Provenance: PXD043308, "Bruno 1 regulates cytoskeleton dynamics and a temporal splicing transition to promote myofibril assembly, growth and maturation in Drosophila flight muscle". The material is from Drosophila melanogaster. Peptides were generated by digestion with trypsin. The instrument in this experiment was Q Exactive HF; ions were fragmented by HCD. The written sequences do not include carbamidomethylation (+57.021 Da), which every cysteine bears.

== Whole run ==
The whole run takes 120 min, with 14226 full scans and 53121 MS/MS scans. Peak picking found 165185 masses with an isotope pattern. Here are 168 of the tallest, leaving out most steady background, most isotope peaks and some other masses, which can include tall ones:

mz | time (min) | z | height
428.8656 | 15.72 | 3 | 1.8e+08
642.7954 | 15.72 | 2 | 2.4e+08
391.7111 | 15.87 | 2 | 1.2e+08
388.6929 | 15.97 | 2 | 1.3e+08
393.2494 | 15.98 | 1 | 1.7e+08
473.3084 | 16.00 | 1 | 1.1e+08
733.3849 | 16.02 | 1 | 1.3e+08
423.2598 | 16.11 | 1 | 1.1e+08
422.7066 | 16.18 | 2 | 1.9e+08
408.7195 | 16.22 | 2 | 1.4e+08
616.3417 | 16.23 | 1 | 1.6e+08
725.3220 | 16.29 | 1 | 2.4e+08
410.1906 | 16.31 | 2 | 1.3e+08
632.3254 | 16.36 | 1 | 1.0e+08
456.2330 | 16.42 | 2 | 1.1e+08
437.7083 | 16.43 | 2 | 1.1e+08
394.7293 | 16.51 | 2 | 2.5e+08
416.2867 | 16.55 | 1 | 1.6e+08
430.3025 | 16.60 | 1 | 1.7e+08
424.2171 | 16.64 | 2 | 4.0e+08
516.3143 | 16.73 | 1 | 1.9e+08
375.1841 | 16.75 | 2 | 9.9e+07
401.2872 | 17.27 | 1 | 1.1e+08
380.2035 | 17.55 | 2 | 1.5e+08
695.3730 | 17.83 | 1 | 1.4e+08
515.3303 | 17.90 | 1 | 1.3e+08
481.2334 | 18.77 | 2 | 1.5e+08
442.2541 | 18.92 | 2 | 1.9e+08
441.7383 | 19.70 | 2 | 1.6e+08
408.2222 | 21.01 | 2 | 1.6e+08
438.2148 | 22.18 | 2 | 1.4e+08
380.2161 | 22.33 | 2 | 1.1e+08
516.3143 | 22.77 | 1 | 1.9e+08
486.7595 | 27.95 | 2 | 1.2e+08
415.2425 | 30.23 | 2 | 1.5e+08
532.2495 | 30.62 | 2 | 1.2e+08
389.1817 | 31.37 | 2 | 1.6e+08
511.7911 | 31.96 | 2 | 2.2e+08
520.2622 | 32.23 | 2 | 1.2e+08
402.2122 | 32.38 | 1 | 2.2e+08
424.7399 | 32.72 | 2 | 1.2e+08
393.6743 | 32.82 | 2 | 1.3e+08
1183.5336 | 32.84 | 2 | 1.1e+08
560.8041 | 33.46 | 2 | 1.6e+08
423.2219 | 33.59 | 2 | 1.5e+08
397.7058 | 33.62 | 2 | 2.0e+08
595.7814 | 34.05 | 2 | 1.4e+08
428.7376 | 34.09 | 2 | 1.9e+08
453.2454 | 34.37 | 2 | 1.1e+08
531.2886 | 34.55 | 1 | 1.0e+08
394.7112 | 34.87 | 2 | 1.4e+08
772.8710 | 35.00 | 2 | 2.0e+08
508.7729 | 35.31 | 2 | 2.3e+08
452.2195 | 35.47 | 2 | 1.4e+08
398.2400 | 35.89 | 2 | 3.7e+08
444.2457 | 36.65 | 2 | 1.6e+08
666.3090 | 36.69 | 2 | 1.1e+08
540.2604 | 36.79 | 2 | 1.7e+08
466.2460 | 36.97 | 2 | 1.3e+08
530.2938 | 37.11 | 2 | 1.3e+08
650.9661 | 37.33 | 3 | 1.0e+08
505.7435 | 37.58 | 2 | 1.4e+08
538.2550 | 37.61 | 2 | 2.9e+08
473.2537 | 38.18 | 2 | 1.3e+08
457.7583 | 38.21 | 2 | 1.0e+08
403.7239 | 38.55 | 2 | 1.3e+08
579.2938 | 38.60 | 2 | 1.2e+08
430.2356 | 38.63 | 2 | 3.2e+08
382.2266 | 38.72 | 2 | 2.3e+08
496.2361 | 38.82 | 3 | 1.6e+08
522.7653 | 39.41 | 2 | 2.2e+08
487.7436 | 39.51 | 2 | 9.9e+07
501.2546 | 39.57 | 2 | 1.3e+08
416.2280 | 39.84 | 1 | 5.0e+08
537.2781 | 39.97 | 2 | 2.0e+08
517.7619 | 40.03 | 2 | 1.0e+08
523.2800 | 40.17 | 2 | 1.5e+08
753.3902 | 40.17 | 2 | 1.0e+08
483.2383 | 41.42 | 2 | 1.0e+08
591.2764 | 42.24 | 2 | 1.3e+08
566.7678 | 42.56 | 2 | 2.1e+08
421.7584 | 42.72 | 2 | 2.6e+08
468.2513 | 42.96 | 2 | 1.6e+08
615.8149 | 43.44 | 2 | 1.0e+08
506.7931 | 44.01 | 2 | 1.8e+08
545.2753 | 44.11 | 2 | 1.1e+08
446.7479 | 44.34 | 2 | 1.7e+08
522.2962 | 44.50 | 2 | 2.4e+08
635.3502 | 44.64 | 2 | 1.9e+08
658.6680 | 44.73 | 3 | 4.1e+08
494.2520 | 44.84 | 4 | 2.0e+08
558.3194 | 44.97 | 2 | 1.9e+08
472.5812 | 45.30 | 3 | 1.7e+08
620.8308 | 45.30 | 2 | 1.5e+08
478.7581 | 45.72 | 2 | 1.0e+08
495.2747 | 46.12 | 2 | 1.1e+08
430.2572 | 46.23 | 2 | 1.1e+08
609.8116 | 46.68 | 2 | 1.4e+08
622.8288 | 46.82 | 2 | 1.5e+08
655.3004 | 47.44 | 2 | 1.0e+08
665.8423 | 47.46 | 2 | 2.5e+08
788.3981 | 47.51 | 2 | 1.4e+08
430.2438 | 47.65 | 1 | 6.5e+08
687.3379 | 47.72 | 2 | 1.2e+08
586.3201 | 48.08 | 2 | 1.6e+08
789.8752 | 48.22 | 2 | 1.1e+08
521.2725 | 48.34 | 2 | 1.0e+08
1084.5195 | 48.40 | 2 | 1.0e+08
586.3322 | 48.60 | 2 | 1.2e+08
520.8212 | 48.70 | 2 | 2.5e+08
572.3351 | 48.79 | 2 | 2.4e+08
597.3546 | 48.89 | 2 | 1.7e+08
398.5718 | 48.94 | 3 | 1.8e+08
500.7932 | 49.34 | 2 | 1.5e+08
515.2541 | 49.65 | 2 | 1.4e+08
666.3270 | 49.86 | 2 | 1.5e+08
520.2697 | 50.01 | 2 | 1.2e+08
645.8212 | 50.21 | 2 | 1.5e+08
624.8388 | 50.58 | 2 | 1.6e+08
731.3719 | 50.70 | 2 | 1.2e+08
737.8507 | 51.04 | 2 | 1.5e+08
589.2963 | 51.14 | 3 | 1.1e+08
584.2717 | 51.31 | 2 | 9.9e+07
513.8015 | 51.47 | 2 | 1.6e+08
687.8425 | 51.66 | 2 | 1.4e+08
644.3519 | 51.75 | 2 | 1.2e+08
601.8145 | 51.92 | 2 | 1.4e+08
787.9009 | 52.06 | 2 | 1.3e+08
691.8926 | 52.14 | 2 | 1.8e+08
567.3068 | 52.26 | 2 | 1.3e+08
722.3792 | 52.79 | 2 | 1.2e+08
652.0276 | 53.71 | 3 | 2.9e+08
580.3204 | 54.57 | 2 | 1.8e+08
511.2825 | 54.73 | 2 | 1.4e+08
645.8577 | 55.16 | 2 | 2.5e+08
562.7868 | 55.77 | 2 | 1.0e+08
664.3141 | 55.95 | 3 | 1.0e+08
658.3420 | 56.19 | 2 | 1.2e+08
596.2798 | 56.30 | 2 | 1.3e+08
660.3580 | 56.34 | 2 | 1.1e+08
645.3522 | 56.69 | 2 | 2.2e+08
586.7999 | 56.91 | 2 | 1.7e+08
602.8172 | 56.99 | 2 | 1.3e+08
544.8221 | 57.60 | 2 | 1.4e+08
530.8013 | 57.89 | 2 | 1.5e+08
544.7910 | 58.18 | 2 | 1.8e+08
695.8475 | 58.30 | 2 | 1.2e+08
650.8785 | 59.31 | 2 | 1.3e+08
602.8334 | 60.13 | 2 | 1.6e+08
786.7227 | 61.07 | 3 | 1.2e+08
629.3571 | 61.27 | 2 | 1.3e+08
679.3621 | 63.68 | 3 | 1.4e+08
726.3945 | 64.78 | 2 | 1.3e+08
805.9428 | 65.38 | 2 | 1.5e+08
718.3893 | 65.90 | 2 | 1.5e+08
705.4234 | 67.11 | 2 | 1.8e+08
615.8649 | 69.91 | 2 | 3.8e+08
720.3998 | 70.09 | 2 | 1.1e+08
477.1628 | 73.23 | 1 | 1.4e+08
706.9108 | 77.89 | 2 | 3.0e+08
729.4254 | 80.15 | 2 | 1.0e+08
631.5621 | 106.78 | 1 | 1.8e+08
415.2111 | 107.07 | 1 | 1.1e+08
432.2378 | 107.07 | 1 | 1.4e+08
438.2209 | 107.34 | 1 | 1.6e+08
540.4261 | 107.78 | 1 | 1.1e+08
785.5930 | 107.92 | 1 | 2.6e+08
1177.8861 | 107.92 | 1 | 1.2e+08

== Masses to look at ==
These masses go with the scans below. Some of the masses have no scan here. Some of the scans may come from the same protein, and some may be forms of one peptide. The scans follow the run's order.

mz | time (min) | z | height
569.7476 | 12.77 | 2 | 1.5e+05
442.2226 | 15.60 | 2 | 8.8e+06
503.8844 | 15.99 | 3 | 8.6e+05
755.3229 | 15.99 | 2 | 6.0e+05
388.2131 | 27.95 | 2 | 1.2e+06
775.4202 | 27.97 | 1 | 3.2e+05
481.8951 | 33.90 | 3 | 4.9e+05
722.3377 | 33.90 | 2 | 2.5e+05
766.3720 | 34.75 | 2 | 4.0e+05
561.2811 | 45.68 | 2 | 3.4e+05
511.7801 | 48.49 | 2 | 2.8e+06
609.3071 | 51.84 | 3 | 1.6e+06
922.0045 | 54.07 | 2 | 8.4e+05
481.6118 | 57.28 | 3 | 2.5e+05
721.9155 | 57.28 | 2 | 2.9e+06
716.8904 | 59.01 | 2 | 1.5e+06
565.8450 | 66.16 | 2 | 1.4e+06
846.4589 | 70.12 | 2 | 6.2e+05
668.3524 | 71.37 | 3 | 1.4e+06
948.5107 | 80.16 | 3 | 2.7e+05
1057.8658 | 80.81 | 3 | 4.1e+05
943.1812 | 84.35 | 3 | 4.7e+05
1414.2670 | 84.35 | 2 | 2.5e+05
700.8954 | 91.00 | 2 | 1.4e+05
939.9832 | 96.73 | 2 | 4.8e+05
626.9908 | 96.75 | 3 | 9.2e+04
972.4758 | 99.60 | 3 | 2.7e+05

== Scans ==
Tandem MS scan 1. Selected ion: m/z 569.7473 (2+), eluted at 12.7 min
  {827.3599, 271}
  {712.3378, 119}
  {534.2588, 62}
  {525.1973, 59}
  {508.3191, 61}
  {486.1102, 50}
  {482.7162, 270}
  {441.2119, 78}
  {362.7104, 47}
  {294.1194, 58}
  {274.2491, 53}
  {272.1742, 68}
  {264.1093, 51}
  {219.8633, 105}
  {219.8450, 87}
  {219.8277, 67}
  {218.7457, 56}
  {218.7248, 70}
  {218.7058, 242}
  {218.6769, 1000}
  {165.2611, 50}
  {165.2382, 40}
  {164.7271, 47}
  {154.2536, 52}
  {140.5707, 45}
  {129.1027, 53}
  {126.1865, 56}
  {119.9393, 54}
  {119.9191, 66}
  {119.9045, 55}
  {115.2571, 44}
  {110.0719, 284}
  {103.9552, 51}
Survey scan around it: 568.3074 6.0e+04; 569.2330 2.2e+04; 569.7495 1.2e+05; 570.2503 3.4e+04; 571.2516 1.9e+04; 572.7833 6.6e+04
Interpretation: SSHDSESHPR
Chance of being right: 90%
Competing matches: none
From: LD45152p (Sf3b2, Q9VQK7)
Fragment assignments:
110.07  imm(H)
827.36  y7
482.72  y8++
712.34  y6
272.17  y2
294.12  b3-H2O

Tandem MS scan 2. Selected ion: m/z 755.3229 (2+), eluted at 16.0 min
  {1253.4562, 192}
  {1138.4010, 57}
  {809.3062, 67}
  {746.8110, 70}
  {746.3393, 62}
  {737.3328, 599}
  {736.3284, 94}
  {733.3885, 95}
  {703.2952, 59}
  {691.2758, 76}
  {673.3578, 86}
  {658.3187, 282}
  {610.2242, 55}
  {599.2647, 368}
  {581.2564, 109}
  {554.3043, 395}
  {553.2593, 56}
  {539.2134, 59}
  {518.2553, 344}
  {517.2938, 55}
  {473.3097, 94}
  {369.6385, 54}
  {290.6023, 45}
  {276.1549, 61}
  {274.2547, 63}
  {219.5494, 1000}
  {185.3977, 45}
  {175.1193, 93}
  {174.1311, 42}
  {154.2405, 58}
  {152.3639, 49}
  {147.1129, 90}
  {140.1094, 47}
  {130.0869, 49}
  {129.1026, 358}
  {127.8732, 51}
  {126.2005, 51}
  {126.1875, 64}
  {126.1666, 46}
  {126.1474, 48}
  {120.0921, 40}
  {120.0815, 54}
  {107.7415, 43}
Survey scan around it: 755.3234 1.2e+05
Interpretation: KKDEAEDECEEK
Chance of being right: 99%
Competing matches: none
From: ATP synthase subunit beta (ATPsynbetaL, Q8T4C4)
Fragment assignments:
554.30  b5-H2O
129.10  y1-H2O
1253.46  y10
147.11  y1
691.28  y11++
746.81  p-NH3++
809.31  y6
276.15  y2
1138.40  y9
130.09  y1-NH3

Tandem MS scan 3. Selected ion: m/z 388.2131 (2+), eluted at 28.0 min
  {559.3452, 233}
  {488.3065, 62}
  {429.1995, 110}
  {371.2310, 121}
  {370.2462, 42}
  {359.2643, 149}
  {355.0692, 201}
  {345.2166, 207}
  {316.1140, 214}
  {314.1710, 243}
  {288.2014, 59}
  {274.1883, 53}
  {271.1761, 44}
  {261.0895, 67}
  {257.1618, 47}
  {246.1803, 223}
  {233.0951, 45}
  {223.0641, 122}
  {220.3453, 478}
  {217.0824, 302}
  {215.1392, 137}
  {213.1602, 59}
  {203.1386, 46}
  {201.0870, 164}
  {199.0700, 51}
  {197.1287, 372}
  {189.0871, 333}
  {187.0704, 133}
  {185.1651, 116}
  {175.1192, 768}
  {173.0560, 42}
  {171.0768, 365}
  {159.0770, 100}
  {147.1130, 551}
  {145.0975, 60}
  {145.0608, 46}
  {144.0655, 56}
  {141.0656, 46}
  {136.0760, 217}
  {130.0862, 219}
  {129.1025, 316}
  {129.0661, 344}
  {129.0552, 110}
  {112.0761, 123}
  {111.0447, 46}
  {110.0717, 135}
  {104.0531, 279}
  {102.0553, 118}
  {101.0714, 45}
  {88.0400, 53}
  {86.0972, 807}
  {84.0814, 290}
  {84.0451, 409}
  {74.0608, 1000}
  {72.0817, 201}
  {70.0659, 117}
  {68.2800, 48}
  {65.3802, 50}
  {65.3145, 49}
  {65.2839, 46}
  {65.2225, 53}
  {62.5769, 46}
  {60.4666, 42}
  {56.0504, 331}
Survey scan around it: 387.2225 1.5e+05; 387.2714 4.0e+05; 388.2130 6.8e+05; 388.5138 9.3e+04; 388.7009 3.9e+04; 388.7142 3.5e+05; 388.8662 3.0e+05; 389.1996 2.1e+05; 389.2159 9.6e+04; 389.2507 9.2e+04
Interpretation: TDAELVK
Chance of being right: 99%
Competing matches: none
From: ATP synthase subunit beta (ATPsynbetaL, Q8T4C4)
Fragment assignments:
74.06  a1
86.10  imm(L/I)
147.11  y1
84.05  imm(E-H2O)
189.09  a2
129.10  y1-H2O
217.08  b2
84.08  imm(K-NH3)
314.17  int(AEL)
559.35  y5
246.18  y2
130.09  y1-NH3
316.11  int(DAE)
72.08  imm(V)
359.26  y3
102.06  imm(E)
429.20  int(DAEL)
488.31  y4
88.04  imm(D)
199.07  b2-H2O

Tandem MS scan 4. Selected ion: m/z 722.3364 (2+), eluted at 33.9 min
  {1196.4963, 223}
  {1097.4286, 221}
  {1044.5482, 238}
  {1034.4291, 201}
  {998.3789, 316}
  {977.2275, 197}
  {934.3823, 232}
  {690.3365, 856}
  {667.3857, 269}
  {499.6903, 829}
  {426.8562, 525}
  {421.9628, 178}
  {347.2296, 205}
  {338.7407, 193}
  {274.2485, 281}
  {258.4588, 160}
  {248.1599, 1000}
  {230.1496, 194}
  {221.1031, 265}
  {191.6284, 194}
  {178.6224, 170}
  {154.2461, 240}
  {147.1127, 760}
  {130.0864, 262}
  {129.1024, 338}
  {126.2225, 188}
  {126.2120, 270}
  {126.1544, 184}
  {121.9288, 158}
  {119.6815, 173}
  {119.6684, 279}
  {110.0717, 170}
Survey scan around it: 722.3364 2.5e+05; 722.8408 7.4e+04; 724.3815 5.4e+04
Interpretation: M(+15.99)HDHFNAEVVTK
Chance of being right: 90%
Competing matches: none
From: U5 small nuclear ribonucleoprotein 200 kDa helicase (Brr2, Q9VUV9)
Fragment assignments:
248.16  y2
690.34  p-CH4SO++
499.69  b8++
147.11  y1
129.10  y1-H2O
998.38  b8
221.10  b2-CH4SO
130.09  y1-NH3
1044.55  y9
934.38  b8-CH4SO
1196.50  b10
1097.43  b9
347.23  y3
230.15  y2-H2O
110.07  imm(H)

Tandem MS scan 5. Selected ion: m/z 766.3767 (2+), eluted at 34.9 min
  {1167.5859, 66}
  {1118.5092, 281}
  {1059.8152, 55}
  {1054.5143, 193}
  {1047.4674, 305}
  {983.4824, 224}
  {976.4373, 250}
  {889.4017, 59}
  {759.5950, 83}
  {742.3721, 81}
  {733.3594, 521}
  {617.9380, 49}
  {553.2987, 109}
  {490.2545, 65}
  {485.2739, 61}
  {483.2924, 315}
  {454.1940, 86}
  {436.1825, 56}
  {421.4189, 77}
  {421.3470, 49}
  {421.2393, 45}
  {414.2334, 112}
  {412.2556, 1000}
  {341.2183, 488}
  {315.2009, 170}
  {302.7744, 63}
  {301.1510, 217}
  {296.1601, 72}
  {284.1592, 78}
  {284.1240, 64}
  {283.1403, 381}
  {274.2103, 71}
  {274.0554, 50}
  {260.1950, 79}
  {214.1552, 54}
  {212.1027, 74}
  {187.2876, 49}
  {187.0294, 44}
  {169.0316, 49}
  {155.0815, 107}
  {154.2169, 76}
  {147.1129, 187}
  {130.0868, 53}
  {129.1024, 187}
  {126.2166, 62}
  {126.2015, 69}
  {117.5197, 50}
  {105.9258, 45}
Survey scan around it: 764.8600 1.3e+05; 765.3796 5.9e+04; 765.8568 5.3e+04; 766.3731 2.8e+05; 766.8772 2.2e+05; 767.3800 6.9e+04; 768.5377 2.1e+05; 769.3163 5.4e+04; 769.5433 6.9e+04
Interpretation: ATQLAASM(+15.99)SGDAPPAK
Chance of being right: 99%
Competing matches: none
From: ATP synthase subunit beta (ATPsynbetaL, Q8T4C4)
Fragment assignments:
412.26  y4
283.14  b3-H2O
483.29  y5
1047.47  y11
1118.51  y12
976.44  y10
983.48  y11-CH4SO
301.15  b3
1054.51  y12-CH4SO
129.10  y1-H2O
147.11  y1
315.20  y3
414.23  b4
155.08  b2-H2O
742.37  y8
284.12  b3-NH3
485.27  b5
889.40  y9
130.09  y1-NH3

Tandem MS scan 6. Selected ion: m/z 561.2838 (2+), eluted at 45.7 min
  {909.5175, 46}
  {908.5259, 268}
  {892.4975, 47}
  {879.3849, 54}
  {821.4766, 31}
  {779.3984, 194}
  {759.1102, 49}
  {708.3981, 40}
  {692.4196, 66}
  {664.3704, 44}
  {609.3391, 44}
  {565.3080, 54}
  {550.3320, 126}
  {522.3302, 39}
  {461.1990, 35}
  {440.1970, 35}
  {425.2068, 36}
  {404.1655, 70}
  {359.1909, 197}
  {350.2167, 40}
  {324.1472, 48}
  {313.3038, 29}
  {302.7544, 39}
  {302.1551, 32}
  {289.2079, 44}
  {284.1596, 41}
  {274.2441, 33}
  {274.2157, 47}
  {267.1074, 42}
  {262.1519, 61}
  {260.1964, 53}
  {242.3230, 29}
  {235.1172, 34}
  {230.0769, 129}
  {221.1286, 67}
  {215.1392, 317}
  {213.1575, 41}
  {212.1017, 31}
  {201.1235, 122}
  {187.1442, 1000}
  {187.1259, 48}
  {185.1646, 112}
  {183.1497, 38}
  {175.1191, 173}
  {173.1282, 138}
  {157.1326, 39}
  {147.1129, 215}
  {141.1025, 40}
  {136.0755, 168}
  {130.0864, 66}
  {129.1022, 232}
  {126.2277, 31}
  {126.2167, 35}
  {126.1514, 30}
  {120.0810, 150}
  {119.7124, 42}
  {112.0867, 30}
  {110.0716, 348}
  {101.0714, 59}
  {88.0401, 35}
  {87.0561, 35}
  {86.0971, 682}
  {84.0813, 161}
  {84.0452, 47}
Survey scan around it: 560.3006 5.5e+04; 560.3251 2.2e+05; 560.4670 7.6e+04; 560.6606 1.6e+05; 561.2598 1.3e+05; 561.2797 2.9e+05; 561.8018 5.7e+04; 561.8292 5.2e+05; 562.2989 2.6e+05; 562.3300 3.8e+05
Interpretation: NDIDVYQVR
Chance of being right: 99%
Competing matches: none
From: 26S proteasome non-ATPase regulatory subunit 9 (CG9588, Q9VFS8)
Fragment assignments:
86.10  imm(L/I)
779.40  y6
175.12  y1
136.08  imm(Y)
230.08  b2
101.07  imm(Q)
565.31  y4
84.05  imm(Q-NH3)
892.50  y7
664.37  y5
88.04  imm(D)
87.06  a1
112.09  imm(R-NH3)

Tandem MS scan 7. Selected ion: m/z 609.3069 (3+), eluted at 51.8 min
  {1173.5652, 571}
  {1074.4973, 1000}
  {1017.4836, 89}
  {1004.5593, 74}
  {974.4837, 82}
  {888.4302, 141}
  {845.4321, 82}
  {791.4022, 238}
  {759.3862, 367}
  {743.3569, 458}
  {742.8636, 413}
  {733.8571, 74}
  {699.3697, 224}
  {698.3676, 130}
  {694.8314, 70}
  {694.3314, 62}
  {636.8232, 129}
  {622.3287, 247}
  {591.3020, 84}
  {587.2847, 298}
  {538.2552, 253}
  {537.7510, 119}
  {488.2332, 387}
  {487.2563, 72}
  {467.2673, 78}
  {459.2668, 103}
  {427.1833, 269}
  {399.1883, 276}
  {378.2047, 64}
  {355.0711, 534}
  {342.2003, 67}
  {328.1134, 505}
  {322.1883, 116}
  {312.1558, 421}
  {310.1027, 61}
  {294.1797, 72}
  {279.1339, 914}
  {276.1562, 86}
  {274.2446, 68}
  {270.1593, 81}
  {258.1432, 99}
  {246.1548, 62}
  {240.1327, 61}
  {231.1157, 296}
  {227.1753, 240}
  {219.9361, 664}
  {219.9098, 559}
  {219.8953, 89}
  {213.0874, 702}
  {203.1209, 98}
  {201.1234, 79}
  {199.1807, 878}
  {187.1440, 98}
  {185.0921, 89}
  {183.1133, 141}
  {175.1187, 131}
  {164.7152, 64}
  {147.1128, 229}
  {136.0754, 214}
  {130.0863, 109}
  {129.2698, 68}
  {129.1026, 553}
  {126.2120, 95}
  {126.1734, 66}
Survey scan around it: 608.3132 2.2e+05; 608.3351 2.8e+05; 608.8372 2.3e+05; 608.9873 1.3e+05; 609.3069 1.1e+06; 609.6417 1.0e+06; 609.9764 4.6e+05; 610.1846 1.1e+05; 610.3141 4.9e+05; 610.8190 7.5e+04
Interpretation: ILDPDVVGEEHYNVAR
Chance of being right: 99%
Competing matches: none
From: ATP synthase subunit beta (ATPsynbetaL, Q8T4C4)
Fragment assignments:
1074.50  y9
199.18  a2
1173.57  y10
328.11  int(DPD)
312.16  int(PDV)
742.86  y13++
759.39  y6
587.28  y10++
427.18  int(DPDV)
622.33  y5
227.18  b2
136.08  imm(Y)
888.43  y7
175.12  y1
636.82  y11++
537.75  y9++
459.27  y4
1017.48  y8
733.86  y13-H2O++
694.83  y12++ isotope
342.20  b3
246.15  y2
694.33  y12++

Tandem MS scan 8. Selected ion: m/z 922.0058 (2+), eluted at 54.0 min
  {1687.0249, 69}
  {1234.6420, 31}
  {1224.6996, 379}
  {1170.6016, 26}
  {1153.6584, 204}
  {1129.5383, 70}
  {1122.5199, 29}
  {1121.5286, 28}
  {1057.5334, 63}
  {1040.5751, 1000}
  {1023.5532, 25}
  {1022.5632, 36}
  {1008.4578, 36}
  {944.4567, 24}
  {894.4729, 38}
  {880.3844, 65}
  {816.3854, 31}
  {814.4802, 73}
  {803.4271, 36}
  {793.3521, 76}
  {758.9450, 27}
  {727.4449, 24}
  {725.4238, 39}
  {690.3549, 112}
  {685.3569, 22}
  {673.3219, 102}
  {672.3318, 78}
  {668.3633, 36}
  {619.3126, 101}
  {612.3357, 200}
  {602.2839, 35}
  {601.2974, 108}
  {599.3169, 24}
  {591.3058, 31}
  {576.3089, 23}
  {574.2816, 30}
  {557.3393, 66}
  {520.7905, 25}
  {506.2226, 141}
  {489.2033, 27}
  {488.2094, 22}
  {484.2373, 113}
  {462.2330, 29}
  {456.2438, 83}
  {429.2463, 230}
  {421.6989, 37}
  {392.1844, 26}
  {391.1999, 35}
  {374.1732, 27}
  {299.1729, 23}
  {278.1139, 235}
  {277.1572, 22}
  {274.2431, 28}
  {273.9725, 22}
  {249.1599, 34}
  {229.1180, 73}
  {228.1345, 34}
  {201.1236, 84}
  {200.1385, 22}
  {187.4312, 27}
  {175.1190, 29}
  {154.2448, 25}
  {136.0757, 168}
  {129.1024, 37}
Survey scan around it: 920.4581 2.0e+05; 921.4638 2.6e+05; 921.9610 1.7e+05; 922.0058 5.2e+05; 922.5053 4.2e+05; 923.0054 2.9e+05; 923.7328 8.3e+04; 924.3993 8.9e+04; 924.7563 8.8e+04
Interpretation: EVYNIALPESGLKPGQK
Chance of being right: 99%
Competing matches: none
From: Cytoplasmic aconitate hydratase (C7LA95)
Fragment assignments:
1040.58  y10
1224.70  y12
278.11  int(YN)
429.25  y4
1153.66  y11
612.34  int(PESGLK)
136.08  imm(Y)
506.22  b4
484.24  int(PESGL)
690.35  b6
601.30  b5-H2O
673.32  b6-NH3
619.31  b5
201.12  a2
672.33  b6-H2O
229.12  b2
814.48  y8
557.34  y5
129.10  y1-H2O
1022.56  y10-H2O
803.43  b7
602.28  b5-NH3
391.20  int(YNI)
228.13  int(NI)
462.23  int(YNIA)
489.20  b4-NH3
374.17  b3-H2O
392.18  b3
520.79  y10++
1023.55  y10-NH3
727.44  y7
299.17  int(NIA)
488.21  b4-H2O
200.14  int(NI-CO)

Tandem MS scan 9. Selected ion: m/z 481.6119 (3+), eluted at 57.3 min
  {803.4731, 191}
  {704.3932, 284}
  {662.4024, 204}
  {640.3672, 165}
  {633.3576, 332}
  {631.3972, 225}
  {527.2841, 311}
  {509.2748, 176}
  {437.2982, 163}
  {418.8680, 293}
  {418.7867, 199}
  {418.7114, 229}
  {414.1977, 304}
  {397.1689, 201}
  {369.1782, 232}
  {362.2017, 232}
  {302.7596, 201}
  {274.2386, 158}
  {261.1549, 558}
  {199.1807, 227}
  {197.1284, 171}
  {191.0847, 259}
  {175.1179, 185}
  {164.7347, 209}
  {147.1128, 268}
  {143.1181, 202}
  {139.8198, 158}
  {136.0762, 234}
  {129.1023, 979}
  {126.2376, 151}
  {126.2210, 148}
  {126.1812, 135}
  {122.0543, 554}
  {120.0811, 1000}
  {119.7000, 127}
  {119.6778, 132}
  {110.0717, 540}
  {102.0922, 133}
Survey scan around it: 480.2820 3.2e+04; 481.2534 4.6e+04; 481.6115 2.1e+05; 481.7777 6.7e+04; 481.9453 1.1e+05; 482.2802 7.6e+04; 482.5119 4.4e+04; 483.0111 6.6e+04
Interpretation: QADVIIVAGTLTNK
Chance of being right: 70%
Competing matches: QADVLIVAGTLTNK, probability 25%
From: Probable NADH dehydrogenase [ubiquinone] iron-sulfur protein 7, mitochondrial (ND-20, Q9VXK7)
Fragment assignments, taking the likeliest candidate:
129.10  y1-H2O
261.15  y2
633.36  y6
527.28  b5
414.20  b4
704.39  y7
147.11  y1
362.20  y3
397.17  b4-NH3
509.27  b5-H2O
640.37  b6

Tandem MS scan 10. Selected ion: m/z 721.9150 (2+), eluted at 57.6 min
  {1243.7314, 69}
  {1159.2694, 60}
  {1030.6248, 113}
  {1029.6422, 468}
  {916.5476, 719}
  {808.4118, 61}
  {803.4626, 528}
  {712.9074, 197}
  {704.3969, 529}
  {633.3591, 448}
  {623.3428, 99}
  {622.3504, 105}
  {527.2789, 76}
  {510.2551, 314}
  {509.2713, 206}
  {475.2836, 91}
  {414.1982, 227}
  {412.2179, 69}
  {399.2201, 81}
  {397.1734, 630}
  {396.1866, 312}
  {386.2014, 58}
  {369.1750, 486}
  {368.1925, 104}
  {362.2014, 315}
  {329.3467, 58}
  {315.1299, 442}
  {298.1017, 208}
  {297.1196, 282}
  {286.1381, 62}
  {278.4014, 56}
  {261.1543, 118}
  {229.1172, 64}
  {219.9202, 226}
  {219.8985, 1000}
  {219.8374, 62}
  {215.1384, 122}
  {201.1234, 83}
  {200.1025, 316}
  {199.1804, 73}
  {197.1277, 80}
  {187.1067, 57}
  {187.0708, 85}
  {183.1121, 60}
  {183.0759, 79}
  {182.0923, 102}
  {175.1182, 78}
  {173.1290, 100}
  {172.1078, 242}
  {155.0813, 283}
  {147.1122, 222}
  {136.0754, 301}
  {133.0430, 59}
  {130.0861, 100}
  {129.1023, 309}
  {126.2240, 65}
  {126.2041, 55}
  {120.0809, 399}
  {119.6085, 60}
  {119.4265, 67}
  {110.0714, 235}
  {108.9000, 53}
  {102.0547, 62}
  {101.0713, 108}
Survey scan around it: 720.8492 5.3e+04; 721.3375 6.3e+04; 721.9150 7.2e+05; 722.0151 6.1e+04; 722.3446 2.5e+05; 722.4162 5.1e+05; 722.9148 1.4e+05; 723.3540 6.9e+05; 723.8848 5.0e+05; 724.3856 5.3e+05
Interpretation: QADVIIVAGTLTNK
Chance of being right: 70%
Competing matches: QADVLIVAGTLTNK, probability 25%
From: Probable NADH dehydrogenase [ubiquinone] iron-sulfur protein 7, mitochondrial (ND-20, Q9VXK7)
Fragment assignments, taking the likeliest candidate:
916.55  y9
397.17  b4-NH3
704.40  y7
803.46  y8
1029.64  y10
633.36  y6
315.13  b3
200.10  b2
362.20  y3
510.26  b5-NH3
396.19  b4-H2O
129.10  y1-H2O
297.12  b3-H2O
172.11  a2
414.20  b4
147.11  y1
298.10  b3-NH3
509.27  b5-H2O
712.91  p-H2O++
215.14  int(TL)
261.15  y2
101.07  a1
622.35  b6-H2O
182.09  b2-H2O
130.09  y1-NH3
623.34  b6-NH3
475.28  y4
187.07  int(AD)
197.13  int(TL-H2O)
183.08  b2-NH3
527.28  b5
1243.73  y12
286.14  int(ADV)
386.20  a4

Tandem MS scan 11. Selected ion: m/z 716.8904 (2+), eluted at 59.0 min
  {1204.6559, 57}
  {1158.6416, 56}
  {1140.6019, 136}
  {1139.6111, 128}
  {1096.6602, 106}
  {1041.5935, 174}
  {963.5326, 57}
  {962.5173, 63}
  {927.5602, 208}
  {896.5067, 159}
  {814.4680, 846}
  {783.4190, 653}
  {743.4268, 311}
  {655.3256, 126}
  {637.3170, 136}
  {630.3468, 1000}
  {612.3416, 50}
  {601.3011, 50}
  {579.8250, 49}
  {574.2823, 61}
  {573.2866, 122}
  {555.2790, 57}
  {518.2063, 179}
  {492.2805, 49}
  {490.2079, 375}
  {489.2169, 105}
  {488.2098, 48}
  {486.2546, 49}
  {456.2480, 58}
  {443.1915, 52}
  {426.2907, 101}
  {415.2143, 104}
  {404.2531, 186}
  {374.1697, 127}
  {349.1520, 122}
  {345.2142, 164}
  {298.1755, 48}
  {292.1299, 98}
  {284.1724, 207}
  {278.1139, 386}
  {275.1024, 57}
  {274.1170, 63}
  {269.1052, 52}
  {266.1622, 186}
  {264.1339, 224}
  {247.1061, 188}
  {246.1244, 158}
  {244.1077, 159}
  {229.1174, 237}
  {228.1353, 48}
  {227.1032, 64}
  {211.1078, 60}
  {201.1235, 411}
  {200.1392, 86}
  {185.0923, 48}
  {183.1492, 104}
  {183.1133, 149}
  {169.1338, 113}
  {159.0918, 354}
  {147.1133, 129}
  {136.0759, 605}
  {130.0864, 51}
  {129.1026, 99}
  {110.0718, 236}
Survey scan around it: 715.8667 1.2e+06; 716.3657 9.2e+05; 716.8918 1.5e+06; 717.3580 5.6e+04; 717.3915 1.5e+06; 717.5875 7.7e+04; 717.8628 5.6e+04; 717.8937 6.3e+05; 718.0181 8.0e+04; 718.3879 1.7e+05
Compared with scan 8, the neutral mass is about 410.23 Da lighter. Recurring here: that scan's b2. Shifted by that mass: that scan's y5 to 147.11 (y1 here), y8 to 404.25 (y4 here), y10 to 630.35 (y6 here), y11 to 743.43 (y7 here), y12 to 814.47 (y8 here).
Interpretation: EVYNIALPESGLK
Chance of being right: 99%
Competing matches: none
From: Cytoplasmic aconitate hydratase (C7LA95)
Fragment assignments:
630.35  y6
814.47  y8
136.08  imm(Y)
201.12  a2
278.11  int(YN)
743.43  y7
229.12  b2
927.56  y9
404.25  y4
1041.59  y10
147.11  y1
374.17  b3-H2O
129.10  y1-H2O
200.14  int(NI-CO)
227.10  int(PE)
211.11  b2-H2O
1204.66  y11
130.09  y1-NH3
612.34  y6-H2O
601.30  b5-H2O
228.14  int(NI)
488.21  b4-H2O

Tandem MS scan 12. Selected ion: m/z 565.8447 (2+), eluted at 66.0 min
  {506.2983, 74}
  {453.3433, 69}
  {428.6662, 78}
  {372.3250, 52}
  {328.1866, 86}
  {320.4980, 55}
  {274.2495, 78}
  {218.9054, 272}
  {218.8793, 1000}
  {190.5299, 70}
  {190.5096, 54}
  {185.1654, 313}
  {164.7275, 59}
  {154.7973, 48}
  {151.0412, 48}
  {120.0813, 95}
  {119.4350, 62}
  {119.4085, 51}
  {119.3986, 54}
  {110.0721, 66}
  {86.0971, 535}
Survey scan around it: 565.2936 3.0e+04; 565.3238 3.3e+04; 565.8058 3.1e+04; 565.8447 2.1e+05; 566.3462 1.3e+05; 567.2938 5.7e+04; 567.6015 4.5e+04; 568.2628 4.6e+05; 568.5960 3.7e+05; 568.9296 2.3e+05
Interpretation: VIDLLAPYVK
Chance of being right: 60%
Competing matches: none
From: ATP synthase subunit beta (ATPsynbetaL, Q8T4C4), if the peptide is right
Fragment assignments:
86.10  imm(L/I)
185.17  a2
328.19  b3
506.30  y4

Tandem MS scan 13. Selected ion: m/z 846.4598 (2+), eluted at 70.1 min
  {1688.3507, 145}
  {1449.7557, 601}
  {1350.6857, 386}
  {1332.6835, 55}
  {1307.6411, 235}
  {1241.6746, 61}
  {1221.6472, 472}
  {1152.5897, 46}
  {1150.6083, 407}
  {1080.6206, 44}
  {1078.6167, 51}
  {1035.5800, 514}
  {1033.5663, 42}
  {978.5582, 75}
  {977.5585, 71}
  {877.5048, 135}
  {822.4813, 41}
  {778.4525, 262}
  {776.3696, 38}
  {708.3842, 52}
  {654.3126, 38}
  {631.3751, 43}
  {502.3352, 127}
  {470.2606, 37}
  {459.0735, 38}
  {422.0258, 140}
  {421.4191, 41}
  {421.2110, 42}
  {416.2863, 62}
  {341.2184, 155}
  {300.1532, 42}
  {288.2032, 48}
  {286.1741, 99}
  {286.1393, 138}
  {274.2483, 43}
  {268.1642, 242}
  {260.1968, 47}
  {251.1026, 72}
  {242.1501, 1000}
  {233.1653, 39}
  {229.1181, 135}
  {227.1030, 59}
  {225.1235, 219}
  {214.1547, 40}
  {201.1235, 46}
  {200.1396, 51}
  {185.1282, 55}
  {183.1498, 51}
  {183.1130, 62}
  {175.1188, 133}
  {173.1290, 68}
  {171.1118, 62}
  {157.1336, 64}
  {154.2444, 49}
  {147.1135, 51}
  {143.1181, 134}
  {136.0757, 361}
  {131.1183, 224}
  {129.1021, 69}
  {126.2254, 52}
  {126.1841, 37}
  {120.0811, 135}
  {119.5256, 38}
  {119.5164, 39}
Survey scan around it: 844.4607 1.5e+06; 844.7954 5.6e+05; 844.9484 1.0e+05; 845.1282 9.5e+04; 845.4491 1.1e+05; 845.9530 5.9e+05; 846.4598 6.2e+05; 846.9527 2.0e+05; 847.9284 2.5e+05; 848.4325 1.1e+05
Interpretation: IQVEADGTVFETILR isolated at M+1
Chance of being right: 99%
Competing matches: none
From: Cytoplasmic aconitate hydratase (C7LA95)
Fragment assignments:
242.15  b2
1449.76  y13
1035.58  y9
1221.65  y11
1150.61  y10
1350.69  y12
778.45  y6
225.12  b2-NH3
341.22  b3
120.08  imm(F)
877.50  y7
229.12  int(VE)
175.12  y1
502.34  y4
978.56  y8
173.13  int(TV-CO)
183.11  int(TV-H2O)
1332.68  y12-H2O
288.20  y2
201.12  int(TV)
631.38  y5
300.15  int(VEA)
214.15  a2
470.26  b4

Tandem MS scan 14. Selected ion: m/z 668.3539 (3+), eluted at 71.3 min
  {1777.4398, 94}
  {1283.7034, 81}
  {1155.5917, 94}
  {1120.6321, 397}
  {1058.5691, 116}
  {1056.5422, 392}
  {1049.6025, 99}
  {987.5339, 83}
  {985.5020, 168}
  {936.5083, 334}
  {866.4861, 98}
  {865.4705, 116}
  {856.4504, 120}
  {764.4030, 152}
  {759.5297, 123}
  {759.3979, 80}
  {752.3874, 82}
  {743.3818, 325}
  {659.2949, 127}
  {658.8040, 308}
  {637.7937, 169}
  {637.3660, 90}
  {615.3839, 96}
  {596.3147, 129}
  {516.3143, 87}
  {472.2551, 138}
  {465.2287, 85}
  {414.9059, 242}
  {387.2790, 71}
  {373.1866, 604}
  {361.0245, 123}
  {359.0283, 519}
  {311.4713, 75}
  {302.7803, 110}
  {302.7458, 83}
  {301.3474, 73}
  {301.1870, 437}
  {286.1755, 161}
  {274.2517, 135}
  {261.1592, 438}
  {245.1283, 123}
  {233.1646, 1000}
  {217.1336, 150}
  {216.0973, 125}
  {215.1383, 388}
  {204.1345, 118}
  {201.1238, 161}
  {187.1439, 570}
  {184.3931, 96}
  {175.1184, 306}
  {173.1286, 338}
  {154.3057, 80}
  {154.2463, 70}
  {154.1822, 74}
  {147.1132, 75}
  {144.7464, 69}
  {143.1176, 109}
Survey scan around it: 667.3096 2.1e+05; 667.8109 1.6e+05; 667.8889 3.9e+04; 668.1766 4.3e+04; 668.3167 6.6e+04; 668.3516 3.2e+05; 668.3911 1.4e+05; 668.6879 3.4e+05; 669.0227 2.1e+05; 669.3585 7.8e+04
Interpretation: FLSQPFQVAEIFTGHPGK
Chance of being right: 99%
Competing matches: none
From: ATP synthase subunit beta (ATPsynbetaL, Q8T4C4)
Fragment assignments:
233.16  a2
373.19  int(QPF)
261.16  b2
301.19  y3
1056.54  y10
743.38  y7
985.50  y9
764.40  y14++
472.26  int(PFQV)
596.31  y6
204.13  y2
147.11  y1
Looks chimeric with: TLALALDLVYSR [z=2] - y1 175.12, b2 215.14, b3 286.18, y5 637.37, y8 936.51, y9 1049.60, y10 1120.63

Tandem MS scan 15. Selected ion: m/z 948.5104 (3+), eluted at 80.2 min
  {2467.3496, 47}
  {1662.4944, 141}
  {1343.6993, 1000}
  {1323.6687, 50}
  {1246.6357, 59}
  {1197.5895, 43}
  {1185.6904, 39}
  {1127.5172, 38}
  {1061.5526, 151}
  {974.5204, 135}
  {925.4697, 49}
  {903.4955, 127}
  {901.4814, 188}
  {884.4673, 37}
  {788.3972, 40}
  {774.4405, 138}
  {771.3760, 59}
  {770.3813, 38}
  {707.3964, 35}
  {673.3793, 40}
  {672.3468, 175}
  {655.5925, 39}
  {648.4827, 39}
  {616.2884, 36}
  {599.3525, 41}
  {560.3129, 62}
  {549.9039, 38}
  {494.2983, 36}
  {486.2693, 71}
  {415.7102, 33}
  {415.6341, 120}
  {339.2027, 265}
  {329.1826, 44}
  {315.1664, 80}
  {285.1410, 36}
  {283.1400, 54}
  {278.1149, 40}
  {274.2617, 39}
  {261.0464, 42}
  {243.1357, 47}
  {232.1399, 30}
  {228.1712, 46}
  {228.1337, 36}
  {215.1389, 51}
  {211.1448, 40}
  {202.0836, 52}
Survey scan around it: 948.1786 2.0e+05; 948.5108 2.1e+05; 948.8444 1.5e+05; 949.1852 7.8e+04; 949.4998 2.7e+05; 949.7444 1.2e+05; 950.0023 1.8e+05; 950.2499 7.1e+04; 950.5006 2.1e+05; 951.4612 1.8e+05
Interpretation: SNLVGM(+15.99)GIIPLQFLPGQSAETLNLTGR isolated at M+1
Chance of being right: 90%
Competing matches: none
From: Cytoplasmic aconitate hydratase (C7LA95)
Fragment assignments:
1343.70  y13
339.20  int(PLQ)
901.48  b9
672.35  y13++
1061.55  y10
774.44  y7
974.52  y9
903.50  y8
315.17  b3
486.27  int(PLQF)
560.31  y5
771.38  b8-NH3
1246.64  y12
283.14  int(PGQ)
202.08  b2
215.14  int(TL)
329.18  int(TLN)
599.35  int(PLQFL)
788.40  b8
211.14  int(IP)
770.38  b8-H2O
884.47  b9-NH3
228.13  int(NL)
232.14  y2

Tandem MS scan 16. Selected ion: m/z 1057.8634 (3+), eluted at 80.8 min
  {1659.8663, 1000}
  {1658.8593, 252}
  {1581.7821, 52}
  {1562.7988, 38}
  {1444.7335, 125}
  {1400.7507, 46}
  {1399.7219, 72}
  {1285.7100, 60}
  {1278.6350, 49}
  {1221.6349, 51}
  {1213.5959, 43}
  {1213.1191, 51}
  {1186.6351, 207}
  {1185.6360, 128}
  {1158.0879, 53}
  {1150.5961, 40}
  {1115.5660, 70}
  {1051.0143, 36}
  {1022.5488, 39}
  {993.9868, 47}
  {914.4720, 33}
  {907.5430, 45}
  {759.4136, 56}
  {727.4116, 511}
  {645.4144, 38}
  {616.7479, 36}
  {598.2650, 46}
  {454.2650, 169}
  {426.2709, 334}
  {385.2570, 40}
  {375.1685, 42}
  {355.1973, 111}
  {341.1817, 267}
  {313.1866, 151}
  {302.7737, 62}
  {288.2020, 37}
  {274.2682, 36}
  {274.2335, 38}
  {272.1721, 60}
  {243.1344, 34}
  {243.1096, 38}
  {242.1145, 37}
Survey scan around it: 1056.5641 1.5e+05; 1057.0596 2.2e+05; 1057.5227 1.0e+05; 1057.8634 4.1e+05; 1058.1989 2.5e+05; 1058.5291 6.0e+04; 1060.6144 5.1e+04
Interpretation: ELMNQIQTLLN(+0.98)QYHSEIATTDPELVNR
Chance of being right: 45%
Competing matches: ELMNQIQTLLNQ(+0.98)YHSEIATTDPELVNR, probability 25%
From: 26S proteasome non-ATPase regulatory subunit 9 (CG9588, Q9VFS8), if the peptide is right
Fragment assignments, taking the likeliest candidate:
727.41  y6
1444.73  y13
355.20  y6-H2O++
1399.72  y24++
1115.57  y10
1158.09  y20++
1581.78  y14
1213.12  y21-H2O++
1278.64  y22++
598.27  b5-H2O
1213.60  y21-NH3++
1051.01  y18++
243.13  b2

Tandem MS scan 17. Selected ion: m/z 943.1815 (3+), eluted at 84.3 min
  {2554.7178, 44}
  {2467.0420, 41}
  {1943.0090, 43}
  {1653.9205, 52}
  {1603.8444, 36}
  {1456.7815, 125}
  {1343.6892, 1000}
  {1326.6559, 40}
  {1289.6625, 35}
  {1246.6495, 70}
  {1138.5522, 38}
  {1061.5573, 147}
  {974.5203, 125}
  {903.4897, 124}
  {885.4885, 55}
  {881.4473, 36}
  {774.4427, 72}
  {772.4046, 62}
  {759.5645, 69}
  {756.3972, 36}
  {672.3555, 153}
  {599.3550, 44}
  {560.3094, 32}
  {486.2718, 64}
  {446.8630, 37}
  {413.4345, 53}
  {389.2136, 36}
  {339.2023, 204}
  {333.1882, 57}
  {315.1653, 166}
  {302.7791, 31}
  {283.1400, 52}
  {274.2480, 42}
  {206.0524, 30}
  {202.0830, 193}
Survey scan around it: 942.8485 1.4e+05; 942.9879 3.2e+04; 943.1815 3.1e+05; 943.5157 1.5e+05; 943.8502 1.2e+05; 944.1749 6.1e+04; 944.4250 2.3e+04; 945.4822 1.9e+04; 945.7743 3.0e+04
Interpretation: SNLVGMGIIPLQFLPGQSAETLNLTGR isolated at M+1
Chance of being right: 98%
Competing matches: none
From: Cytoplasmic aconitate hydratase (C7LA95)
Fragment assignments:
1343.69  y13
339.20  int(PLQ)
202.08  b2
315.17  b3
672.36  y13++
1061.56  y10
1456.78  y14
974.52  y9
903.49  y8
774.44  y7
1246.65  y12
486.27  int(PLQF)
772.40  b8
333.19  y3
885.49  b9
283.14  int(PGQ)
599.36  int(PLQFL)
1326.66  y13-NH3
1603.84  y15
560.31  y5

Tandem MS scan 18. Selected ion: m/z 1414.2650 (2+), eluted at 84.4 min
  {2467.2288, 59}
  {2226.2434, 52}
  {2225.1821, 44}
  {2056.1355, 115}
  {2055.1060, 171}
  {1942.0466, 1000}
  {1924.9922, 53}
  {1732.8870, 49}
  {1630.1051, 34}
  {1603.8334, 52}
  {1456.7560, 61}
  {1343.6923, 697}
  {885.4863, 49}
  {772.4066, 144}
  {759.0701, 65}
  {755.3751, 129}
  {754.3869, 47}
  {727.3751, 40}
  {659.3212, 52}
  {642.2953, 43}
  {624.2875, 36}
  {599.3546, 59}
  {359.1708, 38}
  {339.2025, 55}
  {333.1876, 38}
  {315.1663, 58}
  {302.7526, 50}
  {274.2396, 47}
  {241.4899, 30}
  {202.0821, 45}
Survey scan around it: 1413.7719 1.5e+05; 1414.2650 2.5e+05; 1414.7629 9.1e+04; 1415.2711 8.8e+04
Interpretation: SNLVGMGIIPLQFLPGQSAETLNLTGR isolated at M+1
Chance of being right: 90%
Competing matches: none
From: Cytoplasmic aconitate hydratase (C7LA95)
Fragment assignments:
1942.05  y18
1343.69  y13
2055.11  y19
772.41  b8
755.38  b8-NH3
1456.76  y14
599.35  int(PLQFL)
315.17  b3
339.20  int(PLQ)
1924.99  y18-NH3
659.32  b7
1603.83  y15
885.49  b9
754.39  b8-H2O
202.08  b2
642.30  b7-NH3
333.19  y3

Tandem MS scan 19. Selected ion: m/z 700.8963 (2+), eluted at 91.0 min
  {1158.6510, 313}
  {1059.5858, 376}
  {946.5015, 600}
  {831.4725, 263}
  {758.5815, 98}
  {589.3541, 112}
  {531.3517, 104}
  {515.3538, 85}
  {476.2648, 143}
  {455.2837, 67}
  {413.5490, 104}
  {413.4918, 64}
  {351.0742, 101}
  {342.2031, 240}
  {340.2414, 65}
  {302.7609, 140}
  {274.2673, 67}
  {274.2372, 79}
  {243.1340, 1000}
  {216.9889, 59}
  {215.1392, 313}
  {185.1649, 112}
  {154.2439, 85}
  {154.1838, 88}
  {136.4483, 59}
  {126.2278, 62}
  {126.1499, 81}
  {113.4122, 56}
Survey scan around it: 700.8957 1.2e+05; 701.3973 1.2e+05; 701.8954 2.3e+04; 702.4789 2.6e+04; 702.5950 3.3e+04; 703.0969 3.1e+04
Interpretation: LEVIDEILGMLR
Chance of being right: 99%
Competing matches: none
From: FI05267p (Dmel\CG4822, Q9VPJ7)
Fragment assignments:
243.13  b2
946.50  y8
1059.59  y9
215.14  a2
1158.65  y10
831.47  y7
342.20  b3
476.26  y4
589.35  y5
455.28  b4

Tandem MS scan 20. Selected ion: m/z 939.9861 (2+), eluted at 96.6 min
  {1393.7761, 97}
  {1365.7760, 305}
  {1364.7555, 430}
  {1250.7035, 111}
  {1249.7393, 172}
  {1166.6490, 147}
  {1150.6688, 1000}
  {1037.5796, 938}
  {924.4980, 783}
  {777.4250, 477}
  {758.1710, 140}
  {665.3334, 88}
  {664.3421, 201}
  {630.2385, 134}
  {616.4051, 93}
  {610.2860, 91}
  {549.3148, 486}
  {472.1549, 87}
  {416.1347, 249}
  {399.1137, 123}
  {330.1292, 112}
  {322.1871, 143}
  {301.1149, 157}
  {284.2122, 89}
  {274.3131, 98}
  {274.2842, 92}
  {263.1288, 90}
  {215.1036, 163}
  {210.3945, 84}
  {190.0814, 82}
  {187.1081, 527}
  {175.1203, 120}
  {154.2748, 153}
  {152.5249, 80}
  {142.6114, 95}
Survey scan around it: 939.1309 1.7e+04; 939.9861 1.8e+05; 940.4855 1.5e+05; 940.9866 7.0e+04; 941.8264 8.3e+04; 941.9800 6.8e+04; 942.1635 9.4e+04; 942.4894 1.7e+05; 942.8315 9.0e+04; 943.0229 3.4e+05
Interpretation: DVDGQDVLLFIDNIFR
Chance of being right: 99%
Competing matches: none
From: ATP synthase subunit beta (ATPsynbetaL, Q8T4C4)
Fragment assignments:
1150.67  y9
1037.58  y8
924.50  y7
187.11  a2
549.31  y4
777.43  y6
1364.76  y11
664.34  y5
1249.74  y10
215.10  b2
301.11  int(DGQ)
322.19  y2
630.24  b6
175.12  y1
330.13  b3

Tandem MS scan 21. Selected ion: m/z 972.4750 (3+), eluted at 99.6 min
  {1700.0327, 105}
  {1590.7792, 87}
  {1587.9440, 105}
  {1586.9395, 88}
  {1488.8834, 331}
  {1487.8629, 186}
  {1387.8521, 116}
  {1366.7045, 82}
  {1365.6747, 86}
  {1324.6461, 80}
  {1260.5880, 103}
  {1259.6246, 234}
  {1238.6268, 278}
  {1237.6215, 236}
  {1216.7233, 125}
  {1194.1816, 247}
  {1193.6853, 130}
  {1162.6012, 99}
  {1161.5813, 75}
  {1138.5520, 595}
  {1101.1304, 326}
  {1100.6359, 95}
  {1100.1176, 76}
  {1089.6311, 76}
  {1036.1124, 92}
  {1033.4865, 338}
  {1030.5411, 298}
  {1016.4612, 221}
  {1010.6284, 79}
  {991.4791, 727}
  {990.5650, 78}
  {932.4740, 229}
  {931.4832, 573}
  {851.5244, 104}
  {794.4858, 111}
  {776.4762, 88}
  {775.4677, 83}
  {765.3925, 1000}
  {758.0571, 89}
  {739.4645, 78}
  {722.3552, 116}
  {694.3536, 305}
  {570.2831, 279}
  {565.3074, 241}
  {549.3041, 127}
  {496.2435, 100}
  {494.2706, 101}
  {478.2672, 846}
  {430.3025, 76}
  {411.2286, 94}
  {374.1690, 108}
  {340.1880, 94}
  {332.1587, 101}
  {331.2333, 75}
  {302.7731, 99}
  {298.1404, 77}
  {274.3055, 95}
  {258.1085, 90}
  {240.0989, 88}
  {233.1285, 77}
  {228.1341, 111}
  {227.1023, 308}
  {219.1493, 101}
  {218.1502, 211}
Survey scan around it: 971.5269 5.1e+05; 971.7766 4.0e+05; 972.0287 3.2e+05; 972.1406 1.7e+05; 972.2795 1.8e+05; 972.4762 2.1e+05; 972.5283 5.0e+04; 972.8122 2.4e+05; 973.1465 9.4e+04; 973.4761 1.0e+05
Interpretation: LLNGEYDDIPEIAFYMVGDAEEVLAK isolated at M+1
Chance of being right: 90%
Competing matches: none
From: ATP synthase subunit beta (ATPsynbetaL, Q8T4C4)
Fragment assignments:
1033.49  b9
1030.54  y10
1016.46  b9-NH3
218.15  y2
1590.78  b14
1324.65  y12
430.30  y4
331.23  y3
1161.58  y11

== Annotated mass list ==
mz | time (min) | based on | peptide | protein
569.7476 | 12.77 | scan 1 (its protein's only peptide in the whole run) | SSHDSESHPR | Sf3b2 (rests on one peptide)
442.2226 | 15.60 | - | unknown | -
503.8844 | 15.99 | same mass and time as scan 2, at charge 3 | KKDEAEDECEEK | ATPsynbetaL
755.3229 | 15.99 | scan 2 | KKDEAEDECEEK | ATPsynbetaL
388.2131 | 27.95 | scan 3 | TDAELVK | ATPsynbetaL
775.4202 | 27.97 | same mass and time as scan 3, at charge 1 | TDAELVK | ATPsynbetaL
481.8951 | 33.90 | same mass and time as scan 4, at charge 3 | M(+15.99)HDHFNAEVVTK | Brr2
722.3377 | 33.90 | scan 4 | M(+15.99)HDHFNAEVVTK | Brr2
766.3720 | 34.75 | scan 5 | ATQLAASM(+15.99)SGDAPPAK | ATPsynbetaL
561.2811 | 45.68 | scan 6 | NDIDVYQVR | CG9588
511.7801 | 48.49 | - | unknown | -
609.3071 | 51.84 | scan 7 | ILDPDVVGEEHYNVAR | ATPsynbetaL
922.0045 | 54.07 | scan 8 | EVYNIALPESGLKPGQK | Cytoplasmic aconitate hydratase (C7LA95)
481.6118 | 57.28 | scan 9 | QADVIIVAGTLTNK (I or L uncertain) | ND-20
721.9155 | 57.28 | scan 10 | QADVIIVAGTLTNK (I or L uncertain) | ND-20
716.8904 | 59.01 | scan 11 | EVYNIALPESGLK | Cytoplasmic aconitate hydratase (C7LA95)
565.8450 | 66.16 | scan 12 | VIDLLAPYVK (uncertain) | ATPsynbetaL, if the peptide is right
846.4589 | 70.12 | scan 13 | IQVEADGTVFETILR isolated at M+1 | Cytoplasmic aconitate hydratase (C7LA95)
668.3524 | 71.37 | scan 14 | FLSQPFQVAEIFTGHPGK | ATPsynbetaL
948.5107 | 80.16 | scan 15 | SNLVGM(+15.99)GIIPLQFLPGQSAETLNLTGR isolated at M+1 | Cytoplasmic aconitate hydratase (C7LA95)
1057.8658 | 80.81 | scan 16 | ELMNQIQTLLN(+0.98)QYHSEIATTDPELVNR (only a guess) | CG9588, if the peptide is right
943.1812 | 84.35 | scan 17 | SNLVGMGIIPLQFLPGQSAETLNLTGR isolated at M+1 | Cytoplasmic aconitate hydratase (C7LA95)
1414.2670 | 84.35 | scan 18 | SNLVGMGIIPLQFLPGQSAETLNLTGR isolated at M+1 | Cytoplasmic aconitate hydratase (C7LA95)
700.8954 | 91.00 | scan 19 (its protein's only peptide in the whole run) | LEVIDEILGMLR | FI05267p (Q9VPJ7) (rests on one peptide)
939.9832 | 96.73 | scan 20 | DVDGQDVLLFIDNIFR | ATPsynbetaL
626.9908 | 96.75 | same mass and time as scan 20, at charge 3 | DVDGQDVLLFIDNIFR | ATPsynbetaL
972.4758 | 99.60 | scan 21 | LLNGEYDDIPEIAFYMVGDAEEVLAK isolated at M+1 | ATPsynbetaL

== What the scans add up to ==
- Scans 2, 3, 5, 7, 14, 20 and 21: 7 peptides of ATP synthase subunit beta (ATPsynbetaL, Q8T4C4). These scans cover residues 70-88, 339-354, 451-466, 507-524 and 538-579 of its 622 residues. Scan 12 may belong here too.
- Scans 8, 11, 13, 15, 17 and 18: 4 peptides of Cytoplasmic aconitate hydratase (C7LA95). These scans cover residues 849-907 of its 932 residues.